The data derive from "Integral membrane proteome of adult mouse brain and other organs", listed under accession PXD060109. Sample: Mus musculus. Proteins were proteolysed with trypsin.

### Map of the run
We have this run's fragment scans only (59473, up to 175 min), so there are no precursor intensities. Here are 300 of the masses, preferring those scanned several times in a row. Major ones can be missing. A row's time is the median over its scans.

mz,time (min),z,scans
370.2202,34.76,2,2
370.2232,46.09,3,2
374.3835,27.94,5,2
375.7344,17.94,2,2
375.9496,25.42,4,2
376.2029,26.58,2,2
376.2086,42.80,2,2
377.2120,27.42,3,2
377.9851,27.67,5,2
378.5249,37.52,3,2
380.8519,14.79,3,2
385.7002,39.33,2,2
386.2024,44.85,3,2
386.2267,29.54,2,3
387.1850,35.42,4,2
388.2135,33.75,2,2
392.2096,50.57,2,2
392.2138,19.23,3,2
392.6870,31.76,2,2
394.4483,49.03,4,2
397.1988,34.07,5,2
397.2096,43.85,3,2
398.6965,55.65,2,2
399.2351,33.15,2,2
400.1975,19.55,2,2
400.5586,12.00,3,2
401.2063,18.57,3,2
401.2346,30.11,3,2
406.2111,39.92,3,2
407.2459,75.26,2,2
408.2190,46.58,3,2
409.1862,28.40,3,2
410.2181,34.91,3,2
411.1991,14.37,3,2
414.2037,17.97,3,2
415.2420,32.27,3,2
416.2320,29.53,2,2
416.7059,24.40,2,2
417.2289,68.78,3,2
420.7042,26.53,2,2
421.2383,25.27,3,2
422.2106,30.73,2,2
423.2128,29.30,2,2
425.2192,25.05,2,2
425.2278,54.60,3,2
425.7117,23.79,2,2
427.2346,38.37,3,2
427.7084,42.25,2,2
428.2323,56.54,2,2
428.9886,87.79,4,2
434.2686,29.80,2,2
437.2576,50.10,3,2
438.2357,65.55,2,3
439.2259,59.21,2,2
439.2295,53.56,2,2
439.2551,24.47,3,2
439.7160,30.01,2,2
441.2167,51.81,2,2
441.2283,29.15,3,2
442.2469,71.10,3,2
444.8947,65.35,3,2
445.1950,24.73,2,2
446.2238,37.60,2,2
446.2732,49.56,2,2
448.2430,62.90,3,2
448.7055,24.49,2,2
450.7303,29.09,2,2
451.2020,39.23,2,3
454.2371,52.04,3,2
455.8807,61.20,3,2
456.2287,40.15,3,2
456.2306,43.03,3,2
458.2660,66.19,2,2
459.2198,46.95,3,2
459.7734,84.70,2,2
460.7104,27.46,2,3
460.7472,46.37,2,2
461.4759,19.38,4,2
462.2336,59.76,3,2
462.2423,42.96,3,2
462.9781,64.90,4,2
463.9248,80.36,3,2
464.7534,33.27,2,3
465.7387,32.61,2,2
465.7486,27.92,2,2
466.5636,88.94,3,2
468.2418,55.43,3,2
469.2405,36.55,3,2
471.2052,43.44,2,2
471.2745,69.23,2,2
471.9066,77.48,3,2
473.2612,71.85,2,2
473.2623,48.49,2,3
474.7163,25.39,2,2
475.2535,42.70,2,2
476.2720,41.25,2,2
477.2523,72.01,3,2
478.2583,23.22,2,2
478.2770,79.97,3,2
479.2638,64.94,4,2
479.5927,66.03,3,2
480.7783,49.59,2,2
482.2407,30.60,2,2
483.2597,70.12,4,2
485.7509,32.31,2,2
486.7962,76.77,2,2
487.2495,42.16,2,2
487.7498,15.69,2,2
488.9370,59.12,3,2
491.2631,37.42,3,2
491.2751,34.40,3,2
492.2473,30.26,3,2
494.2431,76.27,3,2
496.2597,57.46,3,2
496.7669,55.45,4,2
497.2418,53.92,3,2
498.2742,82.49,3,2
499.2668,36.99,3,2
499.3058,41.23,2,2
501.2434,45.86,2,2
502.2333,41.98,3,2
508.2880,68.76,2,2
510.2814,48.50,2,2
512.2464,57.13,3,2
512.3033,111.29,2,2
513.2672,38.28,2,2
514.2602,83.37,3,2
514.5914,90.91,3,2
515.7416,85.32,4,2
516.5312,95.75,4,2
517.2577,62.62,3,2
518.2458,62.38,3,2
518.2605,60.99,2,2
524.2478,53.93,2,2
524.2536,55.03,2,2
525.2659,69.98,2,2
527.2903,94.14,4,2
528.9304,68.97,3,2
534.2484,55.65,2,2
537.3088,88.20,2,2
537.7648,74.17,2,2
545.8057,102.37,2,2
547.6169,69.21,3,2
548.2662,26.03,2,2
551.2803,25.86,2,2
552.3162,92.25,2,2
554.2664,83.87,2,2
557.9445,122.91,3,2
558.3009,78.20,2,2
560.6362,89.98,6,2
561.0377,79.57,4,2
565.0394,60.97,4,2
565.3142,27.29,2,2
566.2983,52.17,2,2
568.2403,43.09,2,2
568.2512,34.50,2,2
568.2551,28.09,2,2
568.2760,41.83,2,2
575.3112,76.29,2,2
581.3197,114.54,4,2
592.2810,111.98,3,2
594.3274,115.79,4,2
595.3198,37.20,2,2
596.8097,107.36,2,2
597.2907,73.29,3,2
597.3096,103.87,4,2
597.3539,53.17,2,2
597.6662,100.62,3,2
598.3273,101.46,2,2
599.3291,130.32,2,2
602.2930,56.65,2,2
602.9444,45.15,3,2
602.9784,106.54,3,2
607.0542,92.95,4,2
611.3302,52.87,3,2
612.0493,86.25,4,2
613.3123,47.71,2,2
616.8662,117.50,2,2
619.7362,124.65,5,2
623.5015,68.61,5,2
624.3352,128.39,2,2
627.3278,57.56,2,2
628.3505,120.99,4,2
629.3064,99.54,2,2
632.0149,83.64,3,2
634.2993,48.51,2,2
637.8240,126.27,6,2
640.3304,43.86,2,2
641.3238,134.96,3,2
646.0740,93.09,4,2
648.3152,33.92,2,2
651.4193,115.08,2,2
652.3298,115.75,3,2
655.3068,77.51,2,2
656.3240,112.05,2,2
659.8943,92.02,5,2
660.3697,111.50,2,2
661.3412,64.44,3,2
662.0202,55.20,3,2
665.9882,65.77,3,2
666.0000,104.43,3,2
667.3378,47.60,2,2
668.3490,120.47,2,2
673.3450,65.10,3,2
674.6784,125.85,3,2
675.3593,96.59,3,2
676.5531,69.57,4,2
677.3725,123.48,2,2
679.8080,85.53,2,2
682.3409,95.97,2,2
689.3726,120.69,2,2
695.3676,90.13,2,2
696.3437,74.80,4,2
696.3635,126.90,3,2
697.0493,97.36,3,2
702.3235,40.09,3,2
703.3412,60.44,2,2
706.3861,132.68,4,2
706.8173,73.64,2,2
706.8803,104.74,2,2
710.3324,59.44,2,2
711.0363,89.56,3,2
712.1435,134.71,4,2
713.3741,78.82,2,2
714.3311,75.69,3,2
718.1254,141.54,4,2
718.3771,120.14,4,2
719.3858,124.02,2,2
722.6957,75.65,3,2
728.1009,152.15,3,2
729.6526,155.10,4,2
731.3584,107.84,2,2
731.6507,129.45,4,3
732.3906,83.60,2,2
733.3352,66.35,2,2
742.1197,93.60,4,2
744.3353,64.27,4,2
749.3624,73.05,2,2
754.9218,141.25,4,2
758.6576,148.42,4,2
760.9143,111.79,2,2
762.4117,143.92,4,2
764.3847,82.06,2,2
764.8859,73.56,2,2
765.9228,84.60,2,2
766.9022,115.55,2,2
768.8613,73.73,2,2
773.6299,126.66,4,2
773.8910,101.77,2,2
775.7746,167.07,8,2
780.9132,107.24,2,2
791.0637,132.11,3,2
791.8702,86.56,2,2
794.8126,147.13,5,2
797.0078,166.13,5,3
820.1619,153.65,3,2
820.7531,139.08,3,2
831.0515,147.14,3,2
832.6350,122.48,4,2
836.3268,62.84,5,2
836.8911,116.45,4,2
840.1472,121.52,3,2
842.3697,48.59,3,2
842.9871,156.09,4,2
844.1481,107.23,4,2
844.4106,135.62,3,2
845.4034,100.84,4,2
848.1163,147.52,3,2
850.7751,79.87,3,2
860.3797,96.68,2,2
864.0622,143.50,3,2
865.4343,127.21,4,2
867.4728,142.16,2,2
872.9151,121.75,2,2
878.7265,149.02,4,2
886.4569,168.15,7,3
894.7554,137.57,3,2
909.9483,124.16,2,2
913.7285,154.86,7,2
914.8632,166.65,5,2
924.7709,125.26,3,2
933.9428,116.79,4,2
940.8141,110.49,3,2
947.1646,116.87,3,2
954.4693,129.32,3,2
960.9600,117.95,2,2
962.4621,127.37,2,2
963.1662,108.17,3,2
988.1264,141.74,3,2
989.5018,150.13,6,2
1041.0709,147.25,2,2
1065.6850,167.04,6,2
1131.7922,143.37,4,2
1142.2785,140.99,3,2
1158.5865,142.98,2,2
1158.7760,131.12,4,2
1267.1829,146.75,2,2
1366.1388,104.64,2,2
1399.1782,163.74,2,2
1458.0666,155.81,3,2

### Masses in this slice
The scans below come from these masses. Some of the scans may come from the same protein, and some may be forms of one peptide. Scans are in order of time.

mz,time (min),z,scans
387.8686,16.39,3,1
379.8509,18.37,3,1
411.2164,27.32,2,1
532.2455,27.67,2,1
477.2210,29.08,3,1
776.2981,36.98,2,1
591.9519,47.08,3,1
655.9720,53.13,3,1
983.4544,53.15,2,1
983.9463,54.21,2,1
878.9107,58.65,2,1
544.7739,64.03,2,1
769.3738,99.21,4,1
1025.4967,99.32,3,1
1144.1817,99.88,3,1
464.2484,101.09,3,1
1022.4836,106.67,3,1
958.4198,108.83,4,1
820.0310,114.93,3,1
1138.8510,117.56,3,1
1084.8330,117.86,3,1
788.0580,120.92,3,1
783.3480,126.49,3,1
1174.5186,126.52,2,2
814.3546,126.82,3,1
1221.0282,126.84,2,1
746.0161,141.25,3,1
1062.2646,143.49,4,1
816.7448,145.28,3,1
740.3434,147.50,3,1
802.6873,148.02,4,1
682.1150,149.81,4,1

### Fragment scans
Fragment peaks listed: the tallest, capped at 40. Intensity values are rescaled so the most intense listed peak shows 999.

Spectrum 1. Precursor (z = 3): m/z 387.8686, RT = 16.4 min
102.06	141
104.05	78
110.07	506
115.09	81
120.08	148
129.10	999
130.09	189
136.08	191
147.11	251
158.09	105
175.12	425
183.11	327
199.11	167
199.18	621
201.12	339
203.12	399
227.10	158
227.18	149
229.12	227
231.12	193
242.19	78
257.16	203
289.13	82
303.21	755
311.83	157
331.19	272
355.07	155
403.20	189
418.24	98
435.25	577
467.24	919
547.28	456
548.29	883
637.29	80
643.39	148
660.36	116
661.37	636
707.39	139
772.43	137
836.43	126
Best candidate: LDPEEM(+15.99)KRK
ID confidence: 0.99
Protein: Mitochondrial import receptor subunit TOM5 homolog (Tomm5, B1AXP6)
Peak assignments:
imm E	102.06
imm M	104.05
y1-18	129.10
y1-17	130.09
y1	147.11
a2	201.12
b2	229.12
y2	303.21
y7^3	311.83
y7-64^2	435.25
y7^2	467.24
y5-64	643.39
y5	707.39
y6-64	772.43
y6	836.43

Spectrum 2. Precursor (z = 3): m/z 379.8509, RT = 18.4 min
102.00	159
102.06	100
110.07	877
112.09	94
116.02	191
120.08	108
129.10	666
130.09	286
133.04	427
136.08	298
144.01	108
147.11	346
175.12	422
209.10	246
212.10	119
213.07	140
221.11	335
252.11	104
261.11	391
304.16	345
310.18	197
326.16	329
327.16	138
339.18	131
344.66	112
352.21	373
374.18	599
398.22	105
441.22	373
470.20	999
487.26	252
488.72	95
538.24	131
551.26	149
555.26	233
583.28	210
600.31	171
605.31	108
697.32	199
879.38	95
Best candidate: none found

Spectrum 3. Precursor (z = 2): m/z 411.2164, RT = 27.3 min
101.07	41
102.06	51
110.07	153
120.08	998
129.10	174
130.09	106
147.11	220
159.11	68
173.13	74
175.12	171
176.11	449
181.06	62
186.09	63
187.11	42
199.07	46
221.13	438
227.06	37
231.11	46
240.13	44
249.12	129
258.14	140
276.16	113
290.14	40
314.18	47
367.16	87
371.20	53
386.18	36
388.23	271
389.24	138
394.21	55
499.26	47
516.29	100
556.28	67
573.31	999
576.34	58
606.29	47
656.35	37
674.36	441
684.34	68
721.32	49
Best candidate: FTGQGGVR
ID confidence: 0.99
Protein: Uromodulin (Umod, Q91X17)
Peak assignments:
imm Q	101.07
imm F	120.08
y1	175.12
a2	221.13
b2-18	231.11
b2	249.12
y3-17	314.18
y4-17	371.20
y4	388.23
y5-17	499.26
y5	516.29
y6-17	556.28
y6	573.31
y7-18	656.35
y7	674.36

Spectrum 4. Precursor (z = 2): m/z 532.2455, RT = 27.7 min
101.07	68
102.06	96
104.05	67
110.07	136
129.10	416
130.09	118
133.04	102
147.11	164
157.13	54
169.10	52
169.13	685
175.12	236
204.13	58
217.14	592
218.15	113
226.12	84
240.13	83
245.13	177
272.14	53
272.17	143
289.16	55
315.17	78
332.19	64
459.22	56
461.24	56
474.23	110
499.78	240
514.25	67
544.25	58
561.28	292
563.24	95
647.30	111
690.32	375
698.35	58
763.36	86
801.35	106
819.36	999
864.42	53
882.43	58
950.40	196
Best candidate: LMEESNANR
ID confidence: 0.99
Protein: Polycystin-2 (Pkd2, O35245)
Peak assignments:
imm E	102.06
imm M	104.05
y1	175.12
a2	217.14
b2	245.13
y2-17	272.14
y2	289.16
y5-17	544.25
y5	561.28
y6	690.32
y7-18	801.35
y7	819.36
y8	950.40

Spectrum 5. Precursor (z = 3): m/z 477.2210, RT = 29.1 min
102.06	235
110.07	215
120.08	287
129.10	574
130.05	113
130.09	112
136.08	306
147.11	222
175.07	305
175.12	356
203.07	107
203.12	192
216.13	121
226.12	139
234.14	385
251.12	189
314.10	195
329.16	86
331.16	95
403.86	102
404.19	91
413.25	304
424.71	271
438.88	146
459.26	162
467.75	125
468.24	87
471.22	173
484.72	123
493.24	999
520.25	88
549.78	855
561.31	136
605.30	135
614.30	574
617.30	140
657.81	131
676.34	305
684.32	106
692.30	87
Best candidate: DSEIHREQMER
ID confidence: 0.99
Protein: Polycystin-2 (Pkd2, O35245)
Peak assignments:
imm E	102.06
imm H	110.07
a2	175.07
y1	175.12
b2	203.07
b3-18	314.10
y6^2	424.71
y10^3	438.88
y7-17^2	484.72
y7^2	493.24
y8^2	549.78
y9-18^2	605.30
y9^2	614.30
y10^2	657.81
y5	692.30

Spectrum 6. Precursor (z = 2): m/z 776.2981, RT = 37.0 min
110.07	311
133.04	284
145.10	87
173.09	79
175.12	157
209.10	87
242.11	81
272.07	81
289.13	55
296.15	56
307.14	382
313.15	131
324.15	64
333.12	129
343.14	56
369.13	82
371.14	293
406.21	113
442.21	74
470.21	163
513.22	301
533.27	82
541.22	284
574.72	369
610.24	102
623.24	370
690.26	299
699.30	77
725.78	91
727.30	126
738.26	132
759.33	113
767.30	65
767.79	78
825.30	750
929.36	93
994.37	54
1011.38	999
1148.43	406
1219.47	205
Best candidate: TAC(+57.02)AHWSDQC(+57.02)C(+57.02)R
ID confidence: 0.99
Protein: Uromodulin (Umod, Q91X17)
Peak assignments:
imm H	110.07
imm C(cam)	133.04
a2	145.10
b2	173.09
y1	175.12
internal-AH	209.10
internal-HW-28	296.15
internal-HW	324.15
b3	333.12
internal-C(+57.02)AH	369.13
a5	513.22
b5	541.22
y8^2	574.72
y9^2	610.24
y4	623.24
y10^2	690.26
a6	699.30
y11^2	725.78
b6	727.30
y5	738.26
prec-17^2	767.79
y6	825.30
b8	929.36
y7	1011.38
y8	1148.43
y9	1219.47

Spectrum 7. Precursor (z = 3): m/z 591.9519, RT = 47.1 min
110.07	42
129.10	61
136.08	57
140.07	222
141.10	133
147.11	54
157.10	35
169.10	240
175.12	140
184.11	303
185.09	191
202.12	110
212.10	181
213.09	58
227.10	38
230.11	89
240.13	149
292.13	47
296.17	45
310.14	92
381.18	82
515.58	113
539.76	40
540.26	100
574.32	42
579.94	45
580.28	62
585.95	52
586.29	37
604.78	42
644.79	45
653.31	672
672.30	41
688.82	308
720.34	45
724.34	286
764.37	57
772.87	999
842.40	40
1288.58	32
Best candidate: QTPAAPETEEEPYRR
ID confidence: 0.99
Protein: Metaxin-1 (Mtx1, P47802)
Peak assignments:
imm Y	136.08
internal-PA-28	141.10
internal-PA	169.10
y1	175.12
a2	202.12
b2-18	212.10
b2-17	213.09
internal-PE	227.10
b2	230.11
internal-PAA	240.13
y4^2	296.17
b3-17	310.14
b4-17	381.18
y13^3	515.58
y8^2	540.26
prec-18^3	585.95
y9^2	604.78
y10-17^2	644.79
y10^2	653.31
y11^2	688.82
y12^2	724.34
y13^2	772.87
y10-17	1288.58

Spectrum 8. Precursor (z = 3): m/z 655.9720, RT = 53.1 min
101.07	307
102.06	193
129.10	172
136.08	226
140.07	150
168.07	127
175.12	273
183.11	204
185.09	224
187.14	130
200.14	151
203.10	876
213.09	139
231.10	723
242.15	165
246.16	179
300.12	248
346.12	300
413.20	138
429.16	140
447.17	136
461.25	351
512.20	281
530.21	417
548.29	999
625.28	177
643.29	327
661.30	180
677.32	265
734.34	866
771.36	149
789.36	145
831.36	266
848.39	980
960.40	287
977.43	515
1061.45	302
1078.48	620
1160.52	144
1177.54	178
Best candidate: TEDTTIQVTENGESSQAR
ID confidence: 0.99
Protein: Uromodulin (Umod, Q91X17)
Peak assignments:
imm Q	101.07
imm E	102.06
y1	175.12
a2	203.10
b2-18	213.09
b2	231.10
internal-IQ	242.15
y2	246.16
b3	346.12
b4-18	429.16
b4	447.17
y4	461.25
b5-18	530.21
b6-18	643.29
b6	661.30
y6	677.32
y7	734.34
b7-18	771.36
b7	789.36
y8-17	831.36
y8	848.39
y9-17	960.40
y9	977.43
y10-17	1061.45
y10	1078.48
y11-17	1160.52
y11	1177.54

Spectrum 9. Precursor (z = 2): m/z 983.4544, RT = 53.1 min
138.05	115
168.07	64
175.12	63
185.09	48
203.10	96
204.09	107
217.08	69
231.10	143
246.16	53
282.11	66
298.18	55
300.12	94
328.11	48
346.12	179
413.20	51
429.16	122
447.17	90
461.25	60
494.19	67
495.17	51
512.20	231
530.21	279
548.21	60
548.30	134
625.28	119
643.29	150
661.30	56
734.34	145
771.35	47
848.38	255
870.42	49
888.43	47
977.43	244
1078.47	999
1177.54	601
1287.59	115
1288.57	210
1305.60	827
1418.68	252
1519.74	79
Same neutral mass as scan 8, at another charge and at about the same time. Recurring here: scan 8's y1, y2, y4, y7, y8, y9, y10 and y11.
Best candidate: TEDTTIQVTENGESSQAR
ID confidence: 0.99
Protein: Uromodulin (Umod, Q91X17)
Peak assignments:
y1	175.12
a2	203.10
internal-DT	217.08
b2	231.10
y2	246.16
b3-18	328.11
b3	346.12
b4-18	429.16
b4	447.17
y4	461.25
b5-18	530.21
b6-18	643.29
b6	661.30
y7	734.34
b7-18	771.35
y8	848.38
b8-18	870.42
b8	888.43
y9	977.43
y10	1078.47
y11	1177.54
y12-18	1287.59
y12-17	1288.57
y12	1305.60
y13	1418.68
y14	1519.74

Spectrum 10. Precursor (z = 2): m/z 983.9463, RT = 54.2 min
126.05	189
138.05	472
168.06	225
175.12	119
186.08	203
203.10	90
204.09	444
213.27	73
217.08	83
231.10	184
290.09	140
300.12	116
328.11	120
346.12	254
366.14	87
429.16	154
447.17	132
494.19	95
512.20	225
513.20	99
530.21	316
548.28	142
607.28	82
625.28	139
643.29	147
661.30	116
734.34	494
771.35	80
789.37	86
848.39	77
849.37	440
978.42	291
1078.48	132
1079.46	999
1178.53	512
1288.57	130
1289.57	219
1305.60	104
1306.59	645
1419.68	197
Against scan 9, this peptide measures about 0.98 Da heavier. The peaks in common include scan 9's b2, b3, b4, b6, y1 and y7. Moved by the same mass: scan 9's y8 to 849.37, y9 to 978.42, y10 to 1079.46, y11 to 1178.53, y12 to 1306.59.
Best candidate: TEDTTIQVTEN(+0.98)GESSQAR
ID confidence: 0.99
Protein: Uromodulin (Umod, Q91X17)
Peak assignments:
y1	175.12
a2	203.10
internal-DT	217.08
b2	231.10
b3-18	328.11
b3	346.12
b4-18	429.16
b4	447.17
b5-18	530.21
y5	548.28
b6-18	643.29
b6	661.30
y7	734.34
b7-18	771.35
b7	789.37
y8	849.37
y9	978.42
y10	1079.46
y11	1178.53
y12-18	1288.57
y12-17	1289.57
y12	1306.59
y13	1419.68

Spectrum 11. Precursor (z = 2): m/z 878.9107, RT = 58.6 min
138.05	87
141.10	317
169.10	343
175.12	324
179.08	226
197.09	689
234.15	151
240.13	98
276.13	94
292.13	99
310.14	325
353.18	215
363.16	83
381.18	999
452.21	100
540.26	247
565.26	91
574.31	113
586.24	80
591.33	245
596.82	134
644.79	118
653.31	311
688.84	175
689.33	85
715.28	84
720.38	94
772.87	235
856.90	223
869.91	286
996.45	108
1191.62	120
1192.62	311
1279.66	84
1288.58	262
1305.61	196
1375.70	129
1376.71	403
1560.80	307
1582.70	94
Against scan 7, this peptide measures about 17.03 Da lighter. Shared peaks include scan 7's y1, y8^2, y10^2 and y13^2.
Best candidate: (-17.03)-QTPAAPETEEEPYRR
ID confidence: 0.99
Protein: Metaxin-1 (Mtx1, P47802)
Peak assignments:
internal-PA-28	141.10
internal-PA	169.10
y1	175.12
internal-PAA	240.13
b3-18	292.13
b3	310.14
a4	353.18
b4-18	363.16
b4	381.18
b5	452.21
y8^2	540.26
y4-17	574.31
internal-PETEE	586.24
y4	591.33
y10-17^2	644.79
y10^2	653.31
internal-PETEEE	715.28
y5	720.38
y13^2	772.87
prec-18^2	869.91
y10-17	1288.58
y10	1305.61
b14	1582.70

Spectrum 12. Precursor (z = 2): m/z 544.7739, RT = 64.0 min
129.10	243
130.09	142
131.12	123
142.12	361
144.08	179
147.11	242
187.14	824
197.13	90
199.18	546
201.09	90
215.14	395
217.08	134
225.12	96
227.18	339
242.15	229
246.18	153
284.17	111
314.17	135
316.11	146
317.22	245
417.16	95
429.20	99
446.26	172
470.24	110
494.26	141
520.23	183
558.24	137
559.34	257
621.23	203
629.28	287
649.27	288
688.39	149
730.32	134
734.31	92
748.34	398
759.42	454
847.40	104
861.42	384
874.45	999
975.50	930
Best candidate: LQLLC(+47.98)GEHK
ID confidence: 0.40
Protein: Metaxin-1 (Mtx1, P47802), if the peptide is right
Peak assignments:
y1-18	129.10
y1-17	130.09
y1	147.11
b2-17	225.12
b2	242.15
y2	284.17
y4	470.24
y5	621.23
y6	734.31
y7	847.40

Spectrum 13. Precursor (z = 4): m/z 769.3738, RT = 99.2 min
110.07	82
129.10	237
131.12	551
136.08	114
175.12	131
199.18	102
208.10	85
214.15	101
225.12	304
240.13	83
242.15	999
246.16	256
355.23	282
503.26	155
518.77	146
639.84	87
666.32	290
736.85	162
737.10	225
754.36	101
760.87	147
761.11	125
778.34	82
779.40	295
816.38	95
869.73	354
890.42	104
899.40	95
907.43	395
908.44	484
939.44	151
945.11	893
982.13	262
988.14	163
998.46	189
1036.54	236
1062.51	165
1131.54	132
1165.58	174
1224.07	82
Best candidate: LQLLC(+57.02)GEHKSENEEELEKELYQEAR
ID confidence: 0.99
Protein: Metaxin-1 (Mtx1, P47802)
Peak assignments:
imm H	110.07
imm Y	136.08
y1	175.12
a2	214.15
b2-17	225.12
b2	242.15
y2	246.16
b3	355.23
y4	503.26
y8^2	518.77
y10^2	639.84
y5	666.32
y18^3	754.36
b13-18^2	760.87
y6	779.40
y20^3	816.38
y21^3	869.73
y14^2	890.42
y22^3	907.43
y7	908.44
y23^3	945.11
y16^2	998.46
y8	1036.54
y17^2	1062.51
y9	1165.58
y20^2	1224.07

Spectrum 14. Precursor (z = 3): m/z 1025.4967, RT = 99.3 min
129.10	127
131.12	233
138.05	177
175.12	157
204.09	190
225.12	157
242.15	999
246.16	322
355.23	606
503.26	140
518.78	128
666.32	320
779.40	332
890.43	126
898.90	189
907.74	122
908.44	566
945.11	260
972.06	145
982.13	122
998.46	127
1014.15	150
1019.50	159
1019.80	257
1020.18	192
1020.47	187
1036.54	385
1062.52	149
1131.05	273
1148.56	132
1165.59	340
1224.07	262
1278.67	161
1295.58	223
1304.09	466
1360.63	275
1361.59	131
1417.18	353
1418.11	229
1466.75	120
Same neutral mass as scan 13, in a different charge state and at about the same time. Recurring here: scan 13's y8, y8^2, y9, y14^2, y16^2, y17^2, y20^2 and y23^3.
Best candidate: LQLLC(+57.02)GEHKSENEEELEKELYQEAR
ID confidence: 0.99
Protein: Metaxin-1 (Mtx1, P47802)
Peak assignments:
y1	175.12
b2-17	225.12
b2	242.15
y2	246.16
b3	355.23
y4	503.26
y8^2	518.78
y5	666.32
y6	779.40
y14^2	890.43
b15^2	898.90
y7	908.44
y23^3	945.11
y16^2	998.46
prec-18^3	1019.50
y8	1036.54
y17^2	1062.52
y18^2	1131.05
b19^2	1148.56
y9	1165.59
y20^2	1224.07
y10	1278.67
y21-17^2	1295.58
y21^2	1304.09
y22^2	1360.63
y23^2	1417.18

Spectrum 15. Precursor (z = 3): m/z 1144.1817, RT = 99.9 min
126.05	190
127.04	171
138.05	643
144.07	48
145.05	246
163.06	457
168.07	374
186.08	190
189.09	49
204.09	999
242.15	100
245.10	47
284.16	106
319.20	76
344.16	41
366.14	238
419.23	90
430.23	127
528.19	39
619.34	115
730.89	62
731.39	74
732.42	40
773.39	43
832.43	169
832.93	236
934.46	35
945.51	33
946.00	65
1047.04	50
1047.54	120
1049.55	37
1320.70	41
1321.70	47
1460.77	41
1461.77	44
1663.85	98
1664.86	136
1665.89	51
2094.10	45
Best candidate: TSLQPM(+15.99)VSALN(+1540.53)ISLGGTGK
ID confidence: 0.90
Protein: Uromodulin (Umod, Q91X17)
Peak assignments:
ox HexNAc fragment	138.05
ox HexNAc fragment	144.07
ox HexNAc-2H2O	168.07
ox HexNAc-H2O	186.08
b2	189.09
ox HexNAc	204.09
internal-LQ	242.15
internal-PM(+15.99)	245.10
b3-18	284.16
internal-PM(+15.99)V	344.16
ox HexHexNAc	366.14
y5	419.23
b4	430.23
ox Hex2HexNAc	528.19
y7	619.34
y15^2	730.89
y15^2 13C	731.39
y8	732.42
b7	773.39
Y0^2	945.51
Y1^2	1047.04
Y1^2 13C	1047.54
y15	1460.77
y15 13C	1461.77

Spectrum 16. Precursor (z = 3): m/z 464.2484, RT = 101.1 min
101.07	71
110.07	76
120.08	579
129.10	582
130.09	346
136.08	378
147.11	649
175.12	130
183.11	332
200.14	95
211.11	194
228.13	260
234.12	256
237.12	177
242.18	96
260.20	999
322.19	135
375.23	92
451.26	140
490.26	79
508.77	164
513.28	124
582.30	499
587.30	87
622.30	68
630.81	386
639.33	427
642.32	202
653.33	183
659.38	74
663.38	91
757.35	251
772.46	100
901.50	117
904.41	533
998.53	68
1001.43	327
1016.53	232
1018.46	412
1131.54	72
Best candidate: LNFDELRQDLK
ID confidence: 0.99
Protein: Polycystin-2 (Pkd2, O35245)
Peak assignments:
imm Q	101.07
imm F	120.08
y1-18	129.10
y1-17	130.09
y1	147.11
a2	200.14
b2-17	211.11
b2	228.13
y2-18	242.18
y2	260.20
y3	375.23
y7^2	451.26
b8^2	508.77
internal-LRQD	513.28
y9^2	582.30
y10-17^2	630.81
y10^2	639.33
y5	659.38
y6	772.46
y7	901.50
b8-18	998.53
b8	1016.53
b9	1131.54

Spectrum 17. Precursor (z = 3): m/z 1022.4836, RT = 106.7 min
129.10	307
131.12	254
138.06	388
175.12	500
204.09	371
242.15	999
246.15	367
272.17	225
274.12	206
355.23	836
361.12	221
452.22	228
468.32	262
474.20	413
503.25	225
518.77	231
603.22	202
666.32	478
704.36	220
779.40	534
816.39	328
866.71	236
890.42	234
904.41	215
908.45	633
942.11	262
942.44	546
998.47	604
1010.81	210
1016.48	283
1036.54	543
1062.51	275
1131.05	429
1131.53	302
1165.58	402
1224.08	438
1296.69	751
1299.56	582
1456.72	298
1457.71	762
Relative to scan 13, the neutral mass is about 9.04 Da lighter. Recurring here: scan 13's y7, y8, y8^2, y9, y14^2, y16^2, y17^2 and y20^2. Moved by the same mass, divided by the ion's charge: that scan's y22^3 to 904.41.
Best candidate: LQLLC(+47.98)GEHKSENEEELEKELYQEAR
ID confidence: 0.90
Protein: Metaxin-1 (Mtx1, P47802)
Peak assignments:
y1	175.12
b2	242.15
y2	246.15
b3	355.23
internal-GEHK	452.22
b4	468.32
y4	503.25
y8^2	518.77
y5	666.32
y11^2	704.36
y6	779.40
y14^2	890.42
y22^3	904.41
y7	908.45
b8	942.44
y16^2	998.47
prec-18^3	1016.48
y8	1036.54
y17^2	1062.51
y9	1165.58
y20^2	1224.08
y21^2	1299.56

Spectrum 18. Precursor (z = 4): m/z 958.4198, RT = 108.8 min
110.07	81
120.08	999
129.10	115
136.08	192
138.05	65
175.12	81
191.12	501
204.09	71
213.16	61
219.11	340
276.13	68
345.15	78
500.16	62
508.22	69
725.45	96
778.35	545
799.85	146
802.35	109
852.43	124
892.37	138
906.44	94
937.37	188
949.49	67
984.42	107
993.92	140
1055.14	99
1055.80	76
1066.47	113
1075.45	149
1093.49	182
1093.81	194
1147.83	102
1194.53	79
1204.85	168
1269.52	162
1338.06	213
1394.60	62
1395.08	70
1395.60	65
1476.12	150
Best candidate: FAGNYDLVYLHC(+57.02)EVYLC(+57.02)DSTSEQC(+57.02)KPTC(+57.02)SGTR
ID confidence: 0.99
Protein: Uromodulin (Umod, Q91X17)
Peak assignments:
imm H	110.07
imm F	120.08
imm Y	136.08
y1	175.12
a2	191.12
internal-LV	213.16
b2	219.11
b3	276.13
y7	778.35
y14^2	799.85
y22^3	892.37
y8	906.44
y16^2	937.37
y24^3	984.42
y17^2	993.92
y26^3	1055.14
y9	1066.47
y18^2	1075.45
y27^3	1093.49
y28^3	1147.83
y10	1194.53
y30^3	1204.85
y21^2	1269.52
y22^2	1338.06
y23^2	1394.60
y24^2	1476.12

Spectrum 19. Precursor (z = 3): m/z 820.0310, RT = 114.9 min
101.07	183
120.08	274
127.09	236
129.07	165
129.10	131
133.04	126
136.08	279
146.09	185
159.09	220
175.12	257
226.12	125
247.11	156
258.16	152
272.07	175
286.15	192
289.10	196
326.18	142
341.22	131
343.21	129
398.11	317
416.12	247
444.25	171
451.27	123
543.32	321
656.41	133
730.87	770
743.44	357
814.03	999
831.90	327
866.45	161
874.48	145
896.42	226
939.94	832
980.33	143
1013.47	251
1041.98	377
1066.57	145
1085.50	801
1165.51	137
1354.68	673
Best candidate: QC(+57.02)SGFSESDERDWMSIVTPAR
ID confidence: 0.99
Protein: Uromodulin (Umod, Q91X17)
Peak assignments:
a1	101.07
imm F	120.08
imm C(cam)	133.04
imm W	159.09
y1	175.12
b2-17	272.07
b2	289.10
y3-17	326.18
y3	343.21
b4-17	416.12
y4	444.25
y5	543.32
y6	656.41
y12^2	730.87
y7	743.44
prec-18^3	814.03
y14^2	831.90
y8	874.48
y15^2	896.42
y16^2	939.94
b9-18	980.33
y17^2	1013.47
y18^2	1041.98
y19^2	1085.50
y20^2	1165.51

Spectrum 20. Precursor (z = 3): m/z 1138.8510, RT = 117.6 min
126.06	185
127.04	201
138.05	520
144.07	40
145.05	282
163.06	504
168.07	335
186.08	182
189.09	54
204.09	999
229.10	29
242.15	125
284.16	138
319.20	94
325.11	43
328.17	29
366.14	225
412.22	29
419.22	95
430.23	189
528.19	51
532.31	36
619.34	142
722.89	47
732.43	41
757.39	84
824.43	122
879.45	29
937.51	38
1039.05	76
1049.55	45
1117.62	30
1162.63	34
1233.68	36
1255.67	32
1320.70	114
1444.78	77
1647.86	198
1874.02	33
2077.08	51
Best candidate: TSLQPMVSALN(+1540.53)ISLGGTGK
ID confidence: 0.90
Protein: Uromodulin (Umod, Q91X17)
Peak assignments:
ox HexNAc fragment	138.05
ox HexNAc fragment	144.07
ox HexNAc-2H2O	168.07
ox HexNAc-H2O	186.08
b2	189.09
ox HexNAc	204.09
internal-PM	229.10
internal-LQ	242.15
b3-18	284.16
internal-PMV	328.17
ox HexHexNAc	366.14
b4-18	412.22
y5	419.22
b4	430.23
ox Hex2HexNAc	528.19
y6	532.31
y7	619.34
y15^2	722.89
y8	732.43
b7	757.39
Y0^2	937.51
Y1^2	1039.05
y12	1117.62
b12	1255.67
y15	1444.78
Y1	2077.08

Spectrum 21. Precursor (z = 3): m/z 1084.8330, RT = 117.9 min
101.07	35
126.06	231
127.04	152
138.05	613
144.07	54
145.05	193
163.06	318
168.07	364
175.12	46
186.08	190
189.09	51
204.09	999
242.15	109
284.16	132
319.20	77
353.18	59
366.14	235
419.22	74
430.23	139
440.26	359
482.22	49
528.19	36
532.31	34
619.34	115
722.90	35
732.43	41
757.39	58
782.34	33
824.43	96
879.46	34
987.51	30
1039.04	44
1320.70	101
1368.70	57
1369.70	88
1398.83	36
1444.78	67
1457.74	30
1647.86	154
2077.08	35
Best candidate: unknown

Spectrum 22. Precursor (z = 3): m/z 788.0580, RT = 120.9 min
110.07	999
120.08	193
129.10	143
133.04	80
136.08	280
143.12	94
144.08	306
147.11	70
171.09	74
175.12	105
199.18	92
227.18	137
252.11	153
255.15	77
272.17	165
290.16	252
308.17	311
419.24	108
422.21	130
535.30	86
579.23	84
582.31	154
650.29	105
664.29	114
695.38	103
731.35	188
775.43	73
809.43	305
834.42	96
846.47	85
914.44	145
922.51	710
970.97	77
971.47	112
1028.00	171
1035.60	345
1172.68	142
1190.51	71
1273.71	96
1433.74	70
Best candidate: GLHNLC(+57.02)AYC(+57.02)THILNLYFPR
ID confidence: 0.99
Protein: Metaxin-1 (Mtx1, P47802)
Peak assignments:
imm H	110.07
imm F	120.08
imm C(cam)	133.04
imm Y	136.08
a2	143.12
y1	175.12
internal-IL-28	199.18
internal-IL	227.18
internal-HN	252.11
y2-17	255.15
y2	272.17
b3-18	290.16
b3	308.17
y3	419.24
b4	422.21
b5	535.30
y4	582.31
b11^2	664.29
y17^3	731.35
y6	809.43
y13^2	834.42
y14^2	914.44
y7	922.51
y15^2	970.97
y15^2 13C	971.47
y16^2	1028.00
y8	1035.60
b10	1190.51
y10	1273.71
y11	1433.74

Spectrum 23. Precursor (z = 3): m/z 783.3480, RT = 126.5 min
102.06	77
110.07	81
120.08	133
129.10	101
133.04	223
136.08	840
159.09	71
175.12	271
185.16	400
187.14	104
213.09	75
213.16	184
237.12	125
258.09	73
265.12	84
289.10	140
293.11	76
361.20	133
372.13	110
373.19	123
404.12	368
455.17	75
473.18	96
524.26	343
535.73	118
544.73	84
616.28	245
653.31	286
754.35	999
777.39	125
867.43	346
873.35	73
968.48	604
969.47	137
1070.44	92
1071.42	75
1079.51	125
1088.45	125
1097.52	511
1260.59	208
Best candidate: LVC(+57.02)QDPC(+57.02)NTYETLTEYWR
ID confidence: 0.99
Protein: Uromodulin (Umod, Q91X17)
Peak assignments:
imm E	102.06
imm C(cam)	133.04
imm Y	136.08
imm W	159.09
y1	175.12
a2	185.16
internal-DP	213.09
b2	213.16
internal-TY-28	237.12
internal-PC(+57.02)	258.09
internal-TY	265.12
internal-C(+57.02)Q	289.10
internal-YE	293.11
y2	361.20
internal-PC(+57.02)N	372.13
b3	373.19
internal-C(+57.02)QD	404.12
internal-PC(+57.02)NT	473.18
y3	524.26
b5	616.28
y4	653.31
y5	754.35
y6	867.43
b7	873.35
y7	968.48
b9-18	1070.44
b9-17	1071.42
y8-18	1079.51
b9	1088.45
y8	1097.52
y9	1260.59

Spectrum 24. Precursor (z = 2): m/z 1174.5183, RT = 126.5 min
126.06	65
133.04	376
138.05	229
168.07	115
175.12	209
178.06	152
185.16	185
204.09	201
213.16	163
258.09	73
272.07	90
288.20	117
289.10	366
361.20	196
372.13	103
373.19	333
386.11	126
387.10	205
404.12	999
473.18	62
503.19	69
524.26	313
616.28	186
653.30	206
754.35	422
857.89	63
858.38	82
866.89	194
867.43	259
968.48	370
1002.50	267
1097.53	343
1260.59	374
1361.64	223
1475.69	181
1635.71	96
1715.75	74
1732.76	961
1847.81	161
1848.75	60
Same neutral mass as scan 23, in a different charge state and at about the same time. Shared peaks include that scan's y2, y3, y4, y5, y6, y7, y8 and y9.
Best candidate: LVC(+57.02)QDPC(+57.02)NTYETLTEYWR
ID confidence: 0.99
Protein: Uromodulin (Umod, Q91X17)
Peak assignments:
imm C(cam)	133.04
y1	175.12
a2	185.16
b2	213.16
internal-PC(+57.02)	258.09
internal-C(+57.02)Q	289.10
y2	361.20
internal-PC(+57.02)N	372.13
b3	373.19
internal-C(+57.02)QD	404.12
internal-PC(+57.02)NT	473.18
internal-VC(+57.02)QD	503.19
y3	524.26
b5	616.28
y4	653.30
y5	754.35
y13-18^2	857.89
y13-18^2 13C	858.38
y13^2	866.89
y6	867.43
y7	968.48
y8	1097.53
y9	1260.59
y10	1361.64
y11	1475.69
y12	1635.71
y13-17	1715.75
y13	1732.76

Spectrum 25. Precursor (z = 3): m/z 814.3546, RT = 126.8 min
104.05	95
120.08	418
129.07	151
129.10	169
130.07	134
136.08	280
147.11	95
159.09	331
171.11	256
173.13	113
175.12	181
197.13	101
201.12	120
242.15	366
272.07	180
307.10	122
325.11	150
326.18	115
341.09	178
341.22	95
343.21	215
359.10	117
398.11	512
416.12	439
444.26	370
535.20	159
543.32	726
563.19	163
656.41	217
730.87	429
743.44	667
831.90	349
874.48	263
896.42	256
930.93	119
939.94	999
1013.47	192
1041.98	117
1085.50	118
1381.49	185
Relative to scan 19, the neutral mass is about 17.03 Da lighter. Shared peaks include scan 19's y8, y12^2, y14^2, y15^2, y16^2, y17^2, y18^2 and y19^2. Moved by the same mass: scan 19's b2 to 272.07.
Best candidate: (-17.03)-QC(+57.02)SGFSESDERDWMSIVTPAR
ID confidence: 0.99
Protein: Uromodulin (Umod, Q91X17)
Peak assignments:
imm M	104.05
imm F	120.08
imm W	159.09
internal-SI-28	173.13
y1	175.12
internal-SI	201.12
b2	272.07
y3-17	326.18
b3-18	341.09
y3	343.21
b3	359.10
b4-18	398.11
b4	416.12
y4	444.26
a5	535.20
y5	543.32
b5	563.19
y6	656.41
y12^2	730.87
y7	743.44
y14^2	831.90
y8	874.48
y15^2	896.42
y16-18^2	930.93
y16^2	939.94
y17^2	1013.47
y18^2	1041.98
y19^2	1085.50
b12	1381.49

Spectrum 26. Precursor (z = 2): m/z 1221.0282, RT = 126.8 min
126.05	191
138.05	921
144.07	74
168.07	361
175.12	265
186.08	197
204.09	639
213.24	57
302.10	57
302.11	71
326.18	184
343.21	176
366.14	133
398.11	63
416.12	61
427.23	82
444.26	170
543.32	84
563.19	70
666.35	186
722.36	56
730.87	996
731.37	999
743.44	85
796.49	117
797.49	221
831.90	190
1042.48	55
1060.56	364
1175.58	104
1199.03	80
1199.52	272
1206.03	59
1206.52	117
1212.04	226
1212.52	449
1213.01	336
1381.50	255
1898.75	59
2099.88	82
The same neutral mass as scan 25, in a different charge state and at about the same time. Shared peaks include scan 25's b12, y1, y3, y4, y5, y7, y12^2 and y14^2.
Best candidate: (-17.03)-QC(+57.02)SGFSESDERDWMSIVTPAR
ID confidence: 0.99
Protein: Uromodulin (Umod, Q91X17)
Peak assignments:
y1	175.12
y3-17	326.18
y3	343.21
b4-18	398.11
b4	416.12
y4-17	427.23
y4	444.26
y5	543.32
b5	563.19
y11^2	666.35
y12-17^2	722.36
y12^2	730.87
y12^2 13C	731.37
y7	743.44
y14^2	831.90
y9	1060.56
y10	1175.58
prec-17^2	1212.52
b12	1381.50
b16	1898.75

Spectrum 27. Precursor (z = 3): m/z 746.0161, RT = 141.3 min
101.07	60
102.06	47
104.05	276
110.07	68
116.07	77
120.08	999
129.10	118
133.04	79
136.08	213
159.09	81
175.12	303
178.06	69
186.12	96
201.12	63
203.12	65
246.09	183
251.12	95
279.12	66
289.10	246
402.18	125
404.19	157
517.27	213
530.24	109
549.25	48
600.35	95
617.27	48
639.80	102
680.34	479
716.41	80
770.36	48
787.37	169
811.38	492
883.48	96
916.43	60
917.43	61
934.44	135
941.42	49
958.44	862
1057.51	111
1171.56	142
Best candidate: C(+57.02)QLQSLGFMNVFMYLNDR
ID confidence: 0.99
Protein: Uromodulin (Umod, Q91X17)
Peak assignments:
imm Q	101.07
imm M	104.05
imm F	120.08
a1	133.04
imm Y	136.08
y1	175.12
internal-SL	201.12
internal-MN	246.09
internal-FM-28	251.12
internal-FM	279.12
b2	289.10
b3	402.18
y3	404.19
y4	517.27
b4	530.24
b5	617.27
y5	680.34
b7-17	770.36
b7	787.37
y6	811.38
b8-18	916.43
b8-18 13C	917.43
b8	934.44
y7-17	941.42
y7	958.44
y8	1057.51
y9	1171.56

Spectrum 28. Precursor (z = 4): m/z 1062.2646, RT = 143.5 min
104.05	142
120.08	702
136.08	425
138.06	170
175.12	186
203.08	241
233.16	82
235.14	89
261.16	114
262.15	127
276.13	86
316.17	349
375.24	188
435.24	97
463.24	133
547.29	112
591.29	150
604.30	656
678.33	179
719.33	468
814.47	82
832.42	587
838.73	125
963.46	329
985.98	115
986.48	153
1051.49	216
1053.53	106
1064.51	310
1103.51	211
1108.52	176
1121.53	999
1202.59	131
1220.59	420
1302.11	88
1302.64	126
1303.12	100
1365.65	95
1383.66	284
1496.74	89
Best candidate: MALFQSPTYTQPHQGPSVMLSTEAFLYVGTMLDGGDLSR
ID confidence: 0.99
Protein: Uromodulin (Umod, Q91X17)
Peak assignments:
imm M	104.05
imm F	120.08
imm Y	136.08
y1	175.12
b2	203.08
internal-LF-28	233.16
internal-LF	261.16
y2	262.15
internal-FQ	276.13
b3	316.17
y3	375.24
a4	435.24
b4	463.24
y5	547.29
b5	591.29
y6	604.30
b6	678.33
y7	719.33
y8	832.42
y9	963.46
b18^2	985.98
b18^2 13C	986.48
b19^2	1051.49
y10	1064.51
y11-18	1103.51
y11	1121.53
y12-18	1202.59
y12	1220.59
b24^2	1302.11
b12	1365.65
y13	1383.66
y14	1496.74

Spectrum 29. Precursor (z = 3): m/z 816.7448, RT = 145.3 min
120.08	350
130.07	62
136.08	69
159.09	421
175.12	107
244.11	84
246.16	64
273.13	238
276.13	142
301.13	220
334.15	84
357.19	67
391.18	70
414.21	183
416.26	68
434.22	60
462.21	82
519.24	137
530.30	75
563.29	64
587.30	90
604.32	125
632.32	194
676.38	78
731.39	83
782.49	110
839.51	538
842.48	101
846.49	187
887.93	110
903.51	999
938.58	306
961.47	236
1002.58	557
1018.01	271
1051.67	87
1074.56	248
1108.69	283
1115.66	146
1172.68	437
Best candidate: unknown
Part of the spectrum fits: GAFWGLVGGLLM(+15.99)GLAR, 2+, precursor 817.45. Ions: y1 175.12, y2 246.16, b3 276.13, y4 416.26, b4 462.21, b5 519.24, y5 563.29, b6 632.32, y6 676.38, b7 731.39, y8 846.49, y9 903.51, y10 1002.58, y11 1115.66, y12 1172.68

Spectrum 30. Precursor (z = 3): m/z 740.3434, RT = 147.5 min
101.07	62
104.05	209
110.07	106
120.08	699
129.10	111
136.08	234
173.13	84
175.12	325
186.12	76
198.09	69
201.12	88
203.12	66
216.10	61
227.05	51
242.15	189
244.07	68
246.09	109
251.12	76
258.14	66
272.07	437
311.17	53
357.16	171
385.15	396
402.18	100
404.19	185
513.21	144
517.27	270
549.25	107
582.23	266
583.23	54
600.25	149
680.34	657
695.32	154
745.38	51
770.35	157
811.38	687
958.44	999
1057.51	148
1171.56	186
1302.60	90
Against scan 27, this peptide measures about 17.02 Da lighter. The peaks in common include scan 27's y1, y3, y4, y5, y6, y7, y8 and y9. Shifted by that mass: scan 27's b2 to 272.07, b3 to 385.15, b4 to 513.21, b5 to 600.25, b7 to 770.35.
Best candidate: C(+57.02)Q(-17.03)LQSLGFMNVFMYLNDR
ID confidence: 0.70
Not ruled out: C(+57.02)QLQ(-17.03)SLGFMNVFMYLNDR, probability 0.05
The site of the modification is ambiguous.
Protein: Uromodulin (Umod, Q91X17), if the peptide is right
Peak assignments, assuming the first:
imm Q	101.07
imm M	104.05
imm F	120.08
imm Y	136.08
internal-SL-28	173.13
y1	175.12
internal-QS-18	198.09
internal-SL	201.12
internal-QS	216.10
internal-LQ	242.15
a2	244.07
internal-MN	246.09
internal-SLG	258.14
b2	272.07
a3	357.16
b3	385.15
y3	404.19
b4	513.21
y4	517.27
b5-18	582.23
b5	600.25
y5	680.34
b6-18	695.32
b7	770.35
y6	811.38
y7	958.44
y8	1057.51
y9	1171.56
y10	1302.60

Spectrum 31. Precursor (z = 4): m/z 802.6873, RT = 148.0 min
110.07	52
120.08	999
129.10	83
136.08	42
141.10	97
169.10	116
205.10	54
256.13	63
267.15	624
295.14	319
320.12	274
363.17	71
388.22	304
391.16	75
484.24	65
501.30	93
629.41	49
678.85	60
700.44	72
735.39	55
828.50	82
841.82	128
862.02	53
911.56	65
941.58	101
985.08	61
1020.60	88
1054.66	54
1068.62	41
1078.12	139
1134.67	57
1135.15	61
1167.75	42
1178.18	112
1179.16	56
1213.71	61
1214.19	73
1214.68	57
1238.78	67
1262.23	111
Best candidate: FFFGDAPASLDAFVFSHLALLLQAKLPSGK
ID confidence: 0.99
Protein: Metaxin-1 (Mtx1, P47802)
Peak assignments:
imm H	110.07
imm F	120.08
y1-18	129.10
internal-AP-28	141.10
internal-AP	169.10
internal-FG	205.10
internal-PAS	256.13
a2	267.15
b2	295.14
internal-FGD	320.12
y4	388.22
internal-FGDA	391.16
internal-PASLD	484.24
y5	501.30
y6	629.41
y7	700.44
y8	828.50
y24^3	841.82
y16^2	862.02
y17^2	911.56
y9	941.58
y18^2	985.08
y19^2	1020.60
y10	1054.66
y20^2	1078.12
y21^2	1134.67
y11	1167.75
y22^2	1178.18
y23^2	1213.71
y12	1238.78
y24^2	1262.23

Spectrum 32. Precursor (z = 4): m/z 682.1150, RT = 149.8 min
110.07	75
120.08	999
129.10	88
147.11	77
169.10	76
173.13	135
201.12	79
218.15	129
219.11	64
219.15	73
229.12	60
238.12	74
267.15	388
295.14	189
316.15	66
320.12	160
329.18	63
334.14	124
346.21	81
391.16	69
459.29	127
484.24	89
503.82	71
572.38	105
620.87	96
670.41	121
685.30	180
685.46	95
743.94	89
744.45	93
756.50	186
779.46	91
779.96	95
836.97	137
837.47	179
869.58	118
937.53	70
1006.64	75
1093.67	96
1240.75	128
Relative to scan 31, the neutral mass is about 482.29 Da lighter. Recurring here: that scan's b2. Shifted by that mass: that scan's y7 to 218.15 (y2 here), y8 to 346.21 (y3 here), y9 to 459.29 (y4 here), y10 to 572.38 (y5 here), y11 to 685.46 (y6 here).
Best candidate: FFFGDAPASLDAFVFSHLALLLQAK
ID confidence: 0.99
Protein: Metaxin-1 (Mtx1, P47802)
Peak assignments:
imm H	110.07
imm F	120.08
y1-18	129.10
y1	147.11
internal-AP	169.10
y2-17	201.12
y2	218.15
internal-AF	219.11
internal-LD	229.12
a2	267.15
b2	295.14
internal-SLD	316.15
internal-FGD	320.12
y3-17	329.18
internal-DAF	334.14
y3	346.21
internal-FGDA	391.16
y4	459.29
internal-PASLD	484.24
y9^2	503.82
y5	572.38
y11^2	620.87
y12^2	670.41
b6	685.30
y6	685.46
y13^2	743.94
y13^2 13C	744.45
y7	756.50
y14^2	779.46
y14^2 13C	779.96
y15^2	836.97
y15^2 13C	837.47
y8	869.58
y9	1006.64
y10	1093.67
y11	1240.75

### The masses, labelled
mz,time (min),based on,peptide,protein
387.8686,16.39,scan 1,LDPEEM(+15.99)KRK,Tomm5
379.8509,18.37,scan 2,not assigned,-
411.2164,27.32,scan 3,FTGQGGVR,Umod
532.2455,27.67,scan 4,LMEESNANR,Pkd2
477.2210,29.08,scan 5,DSEIHREQMER,Pkd2
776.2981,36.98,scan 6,TAC(+57.02)AHWSDQC(+57.02)C(+57.02)R,Umod
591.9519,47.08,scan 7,QTPAAPETEEEPYRR,Mtx1
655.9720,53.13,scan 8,TEDTTIQVTENGESSQAR,Umod
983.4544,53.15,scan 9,TEDTTIQVTENGESSQAR,Umod
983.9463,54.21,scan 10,TEDTTIQVTEN(+0.98)GESSQAR,Umod
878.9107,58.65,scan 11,(-17.03)-QTPAAPETEEEPYRR,Mtx1
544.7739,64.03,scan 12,LQLLC(+47.98)GEHK (only a guess),"Mtx1, if the peptide is right"
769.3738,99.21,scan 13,LQLLC(+57.02)GEHKSENEEELEKELYQEAR,Mtx1
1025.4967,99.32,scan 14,LQLLC(+57.02)GEHKSENEEELEKELYQEAR,Mtx1
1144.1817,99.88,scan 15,TSLQPM(+15.99)VSALN(+1540.53)ISLGGTGK,Umod
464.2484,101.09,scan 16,LNFDELRQDLK,Pkd2
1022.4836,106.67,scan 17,LQLLC(+47.98)GEHKSENEEELEKELYQEAR,Mtx1
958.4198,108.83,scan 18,FAGNYDLVYLHC(+57.02)EVYLC(+57.02)DSTSEQC(+57.02)KPTC(+57.02)SGTR,Umod
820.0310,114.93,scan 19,QC(+57.02)SGFSESDERDWMSIVTPAR,Umod
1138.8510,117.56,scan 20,TSLQPMVSALN(+1540.53)ISLGGTGK,Umod
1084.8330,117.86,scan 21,not assigned,-
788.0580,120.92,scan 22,GLHNLC(+57.02)AYC(+57.02)THILNLYFPR,Mtx1
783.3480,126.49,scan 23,LVC(+57.02)QDPC(+57.02)NTYETLTEYWR,Umod
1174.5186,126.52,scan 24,LVC(+57.02)QDPC(+57.02)NTYETLTEYWR,Umod
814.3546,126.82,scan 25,(-17.03)-QC(+57.02)SGFSESDERDWMSIVTPAR,Umod
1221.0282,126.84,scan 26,(-17.03)-QC(+57.02)SGFSESDERDWMSIVTPAR,Umod
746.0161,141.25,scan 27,C(+57.02)QLQSLGFMNVFMYLNDR,Umod
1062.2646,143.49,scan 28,MALFQSPTYTQPHQGPSVMLSTEAFLYVGTMLDGGDLSR,Umod
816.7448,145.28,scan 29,not assigned,-
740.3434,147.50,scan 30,C(+57.02)Q(-17.03)LQSLGFMNVFMYLNDR (uncertain),"Umod, if the peptide is right"
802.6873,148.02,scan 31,FFFGDAPASLDAFVFSHLALLLQAKLPSGK,Mtx1
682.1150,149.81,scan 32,FFFGDAPASLDAFVFSHLALLLQAK,Mtx1

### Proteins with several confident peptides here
- Scans 3, 6, 8, 9, 10, 15, 18, 19, 20, 23, 24, 25, 26, 27 and 28: 9 peptides of Uromodulin (Umod, Q91X17). These scans cover residues 169-186, 206-213, 247-258, 348-386, 438-456, 461-499, 531-548 and 556-587 of its 642 residues. Scan 30 may belong here too.
- Scans 4, 5 and 16: 3 peptides of Polycystin-2 (Pkd2, O35245). These scans cover residues 203-211, 734-744 and 895-905 of its 966 residues.
- Scans 7, 11, 13, 14, 17, 22, 31 and 32: 5 peptides of Metaxin-1 (Mtx1, P47802). These scans cover residues 151-175, 190-219, 226-244 and 254-268 of its 317 residues. Scan 12 may belong here too.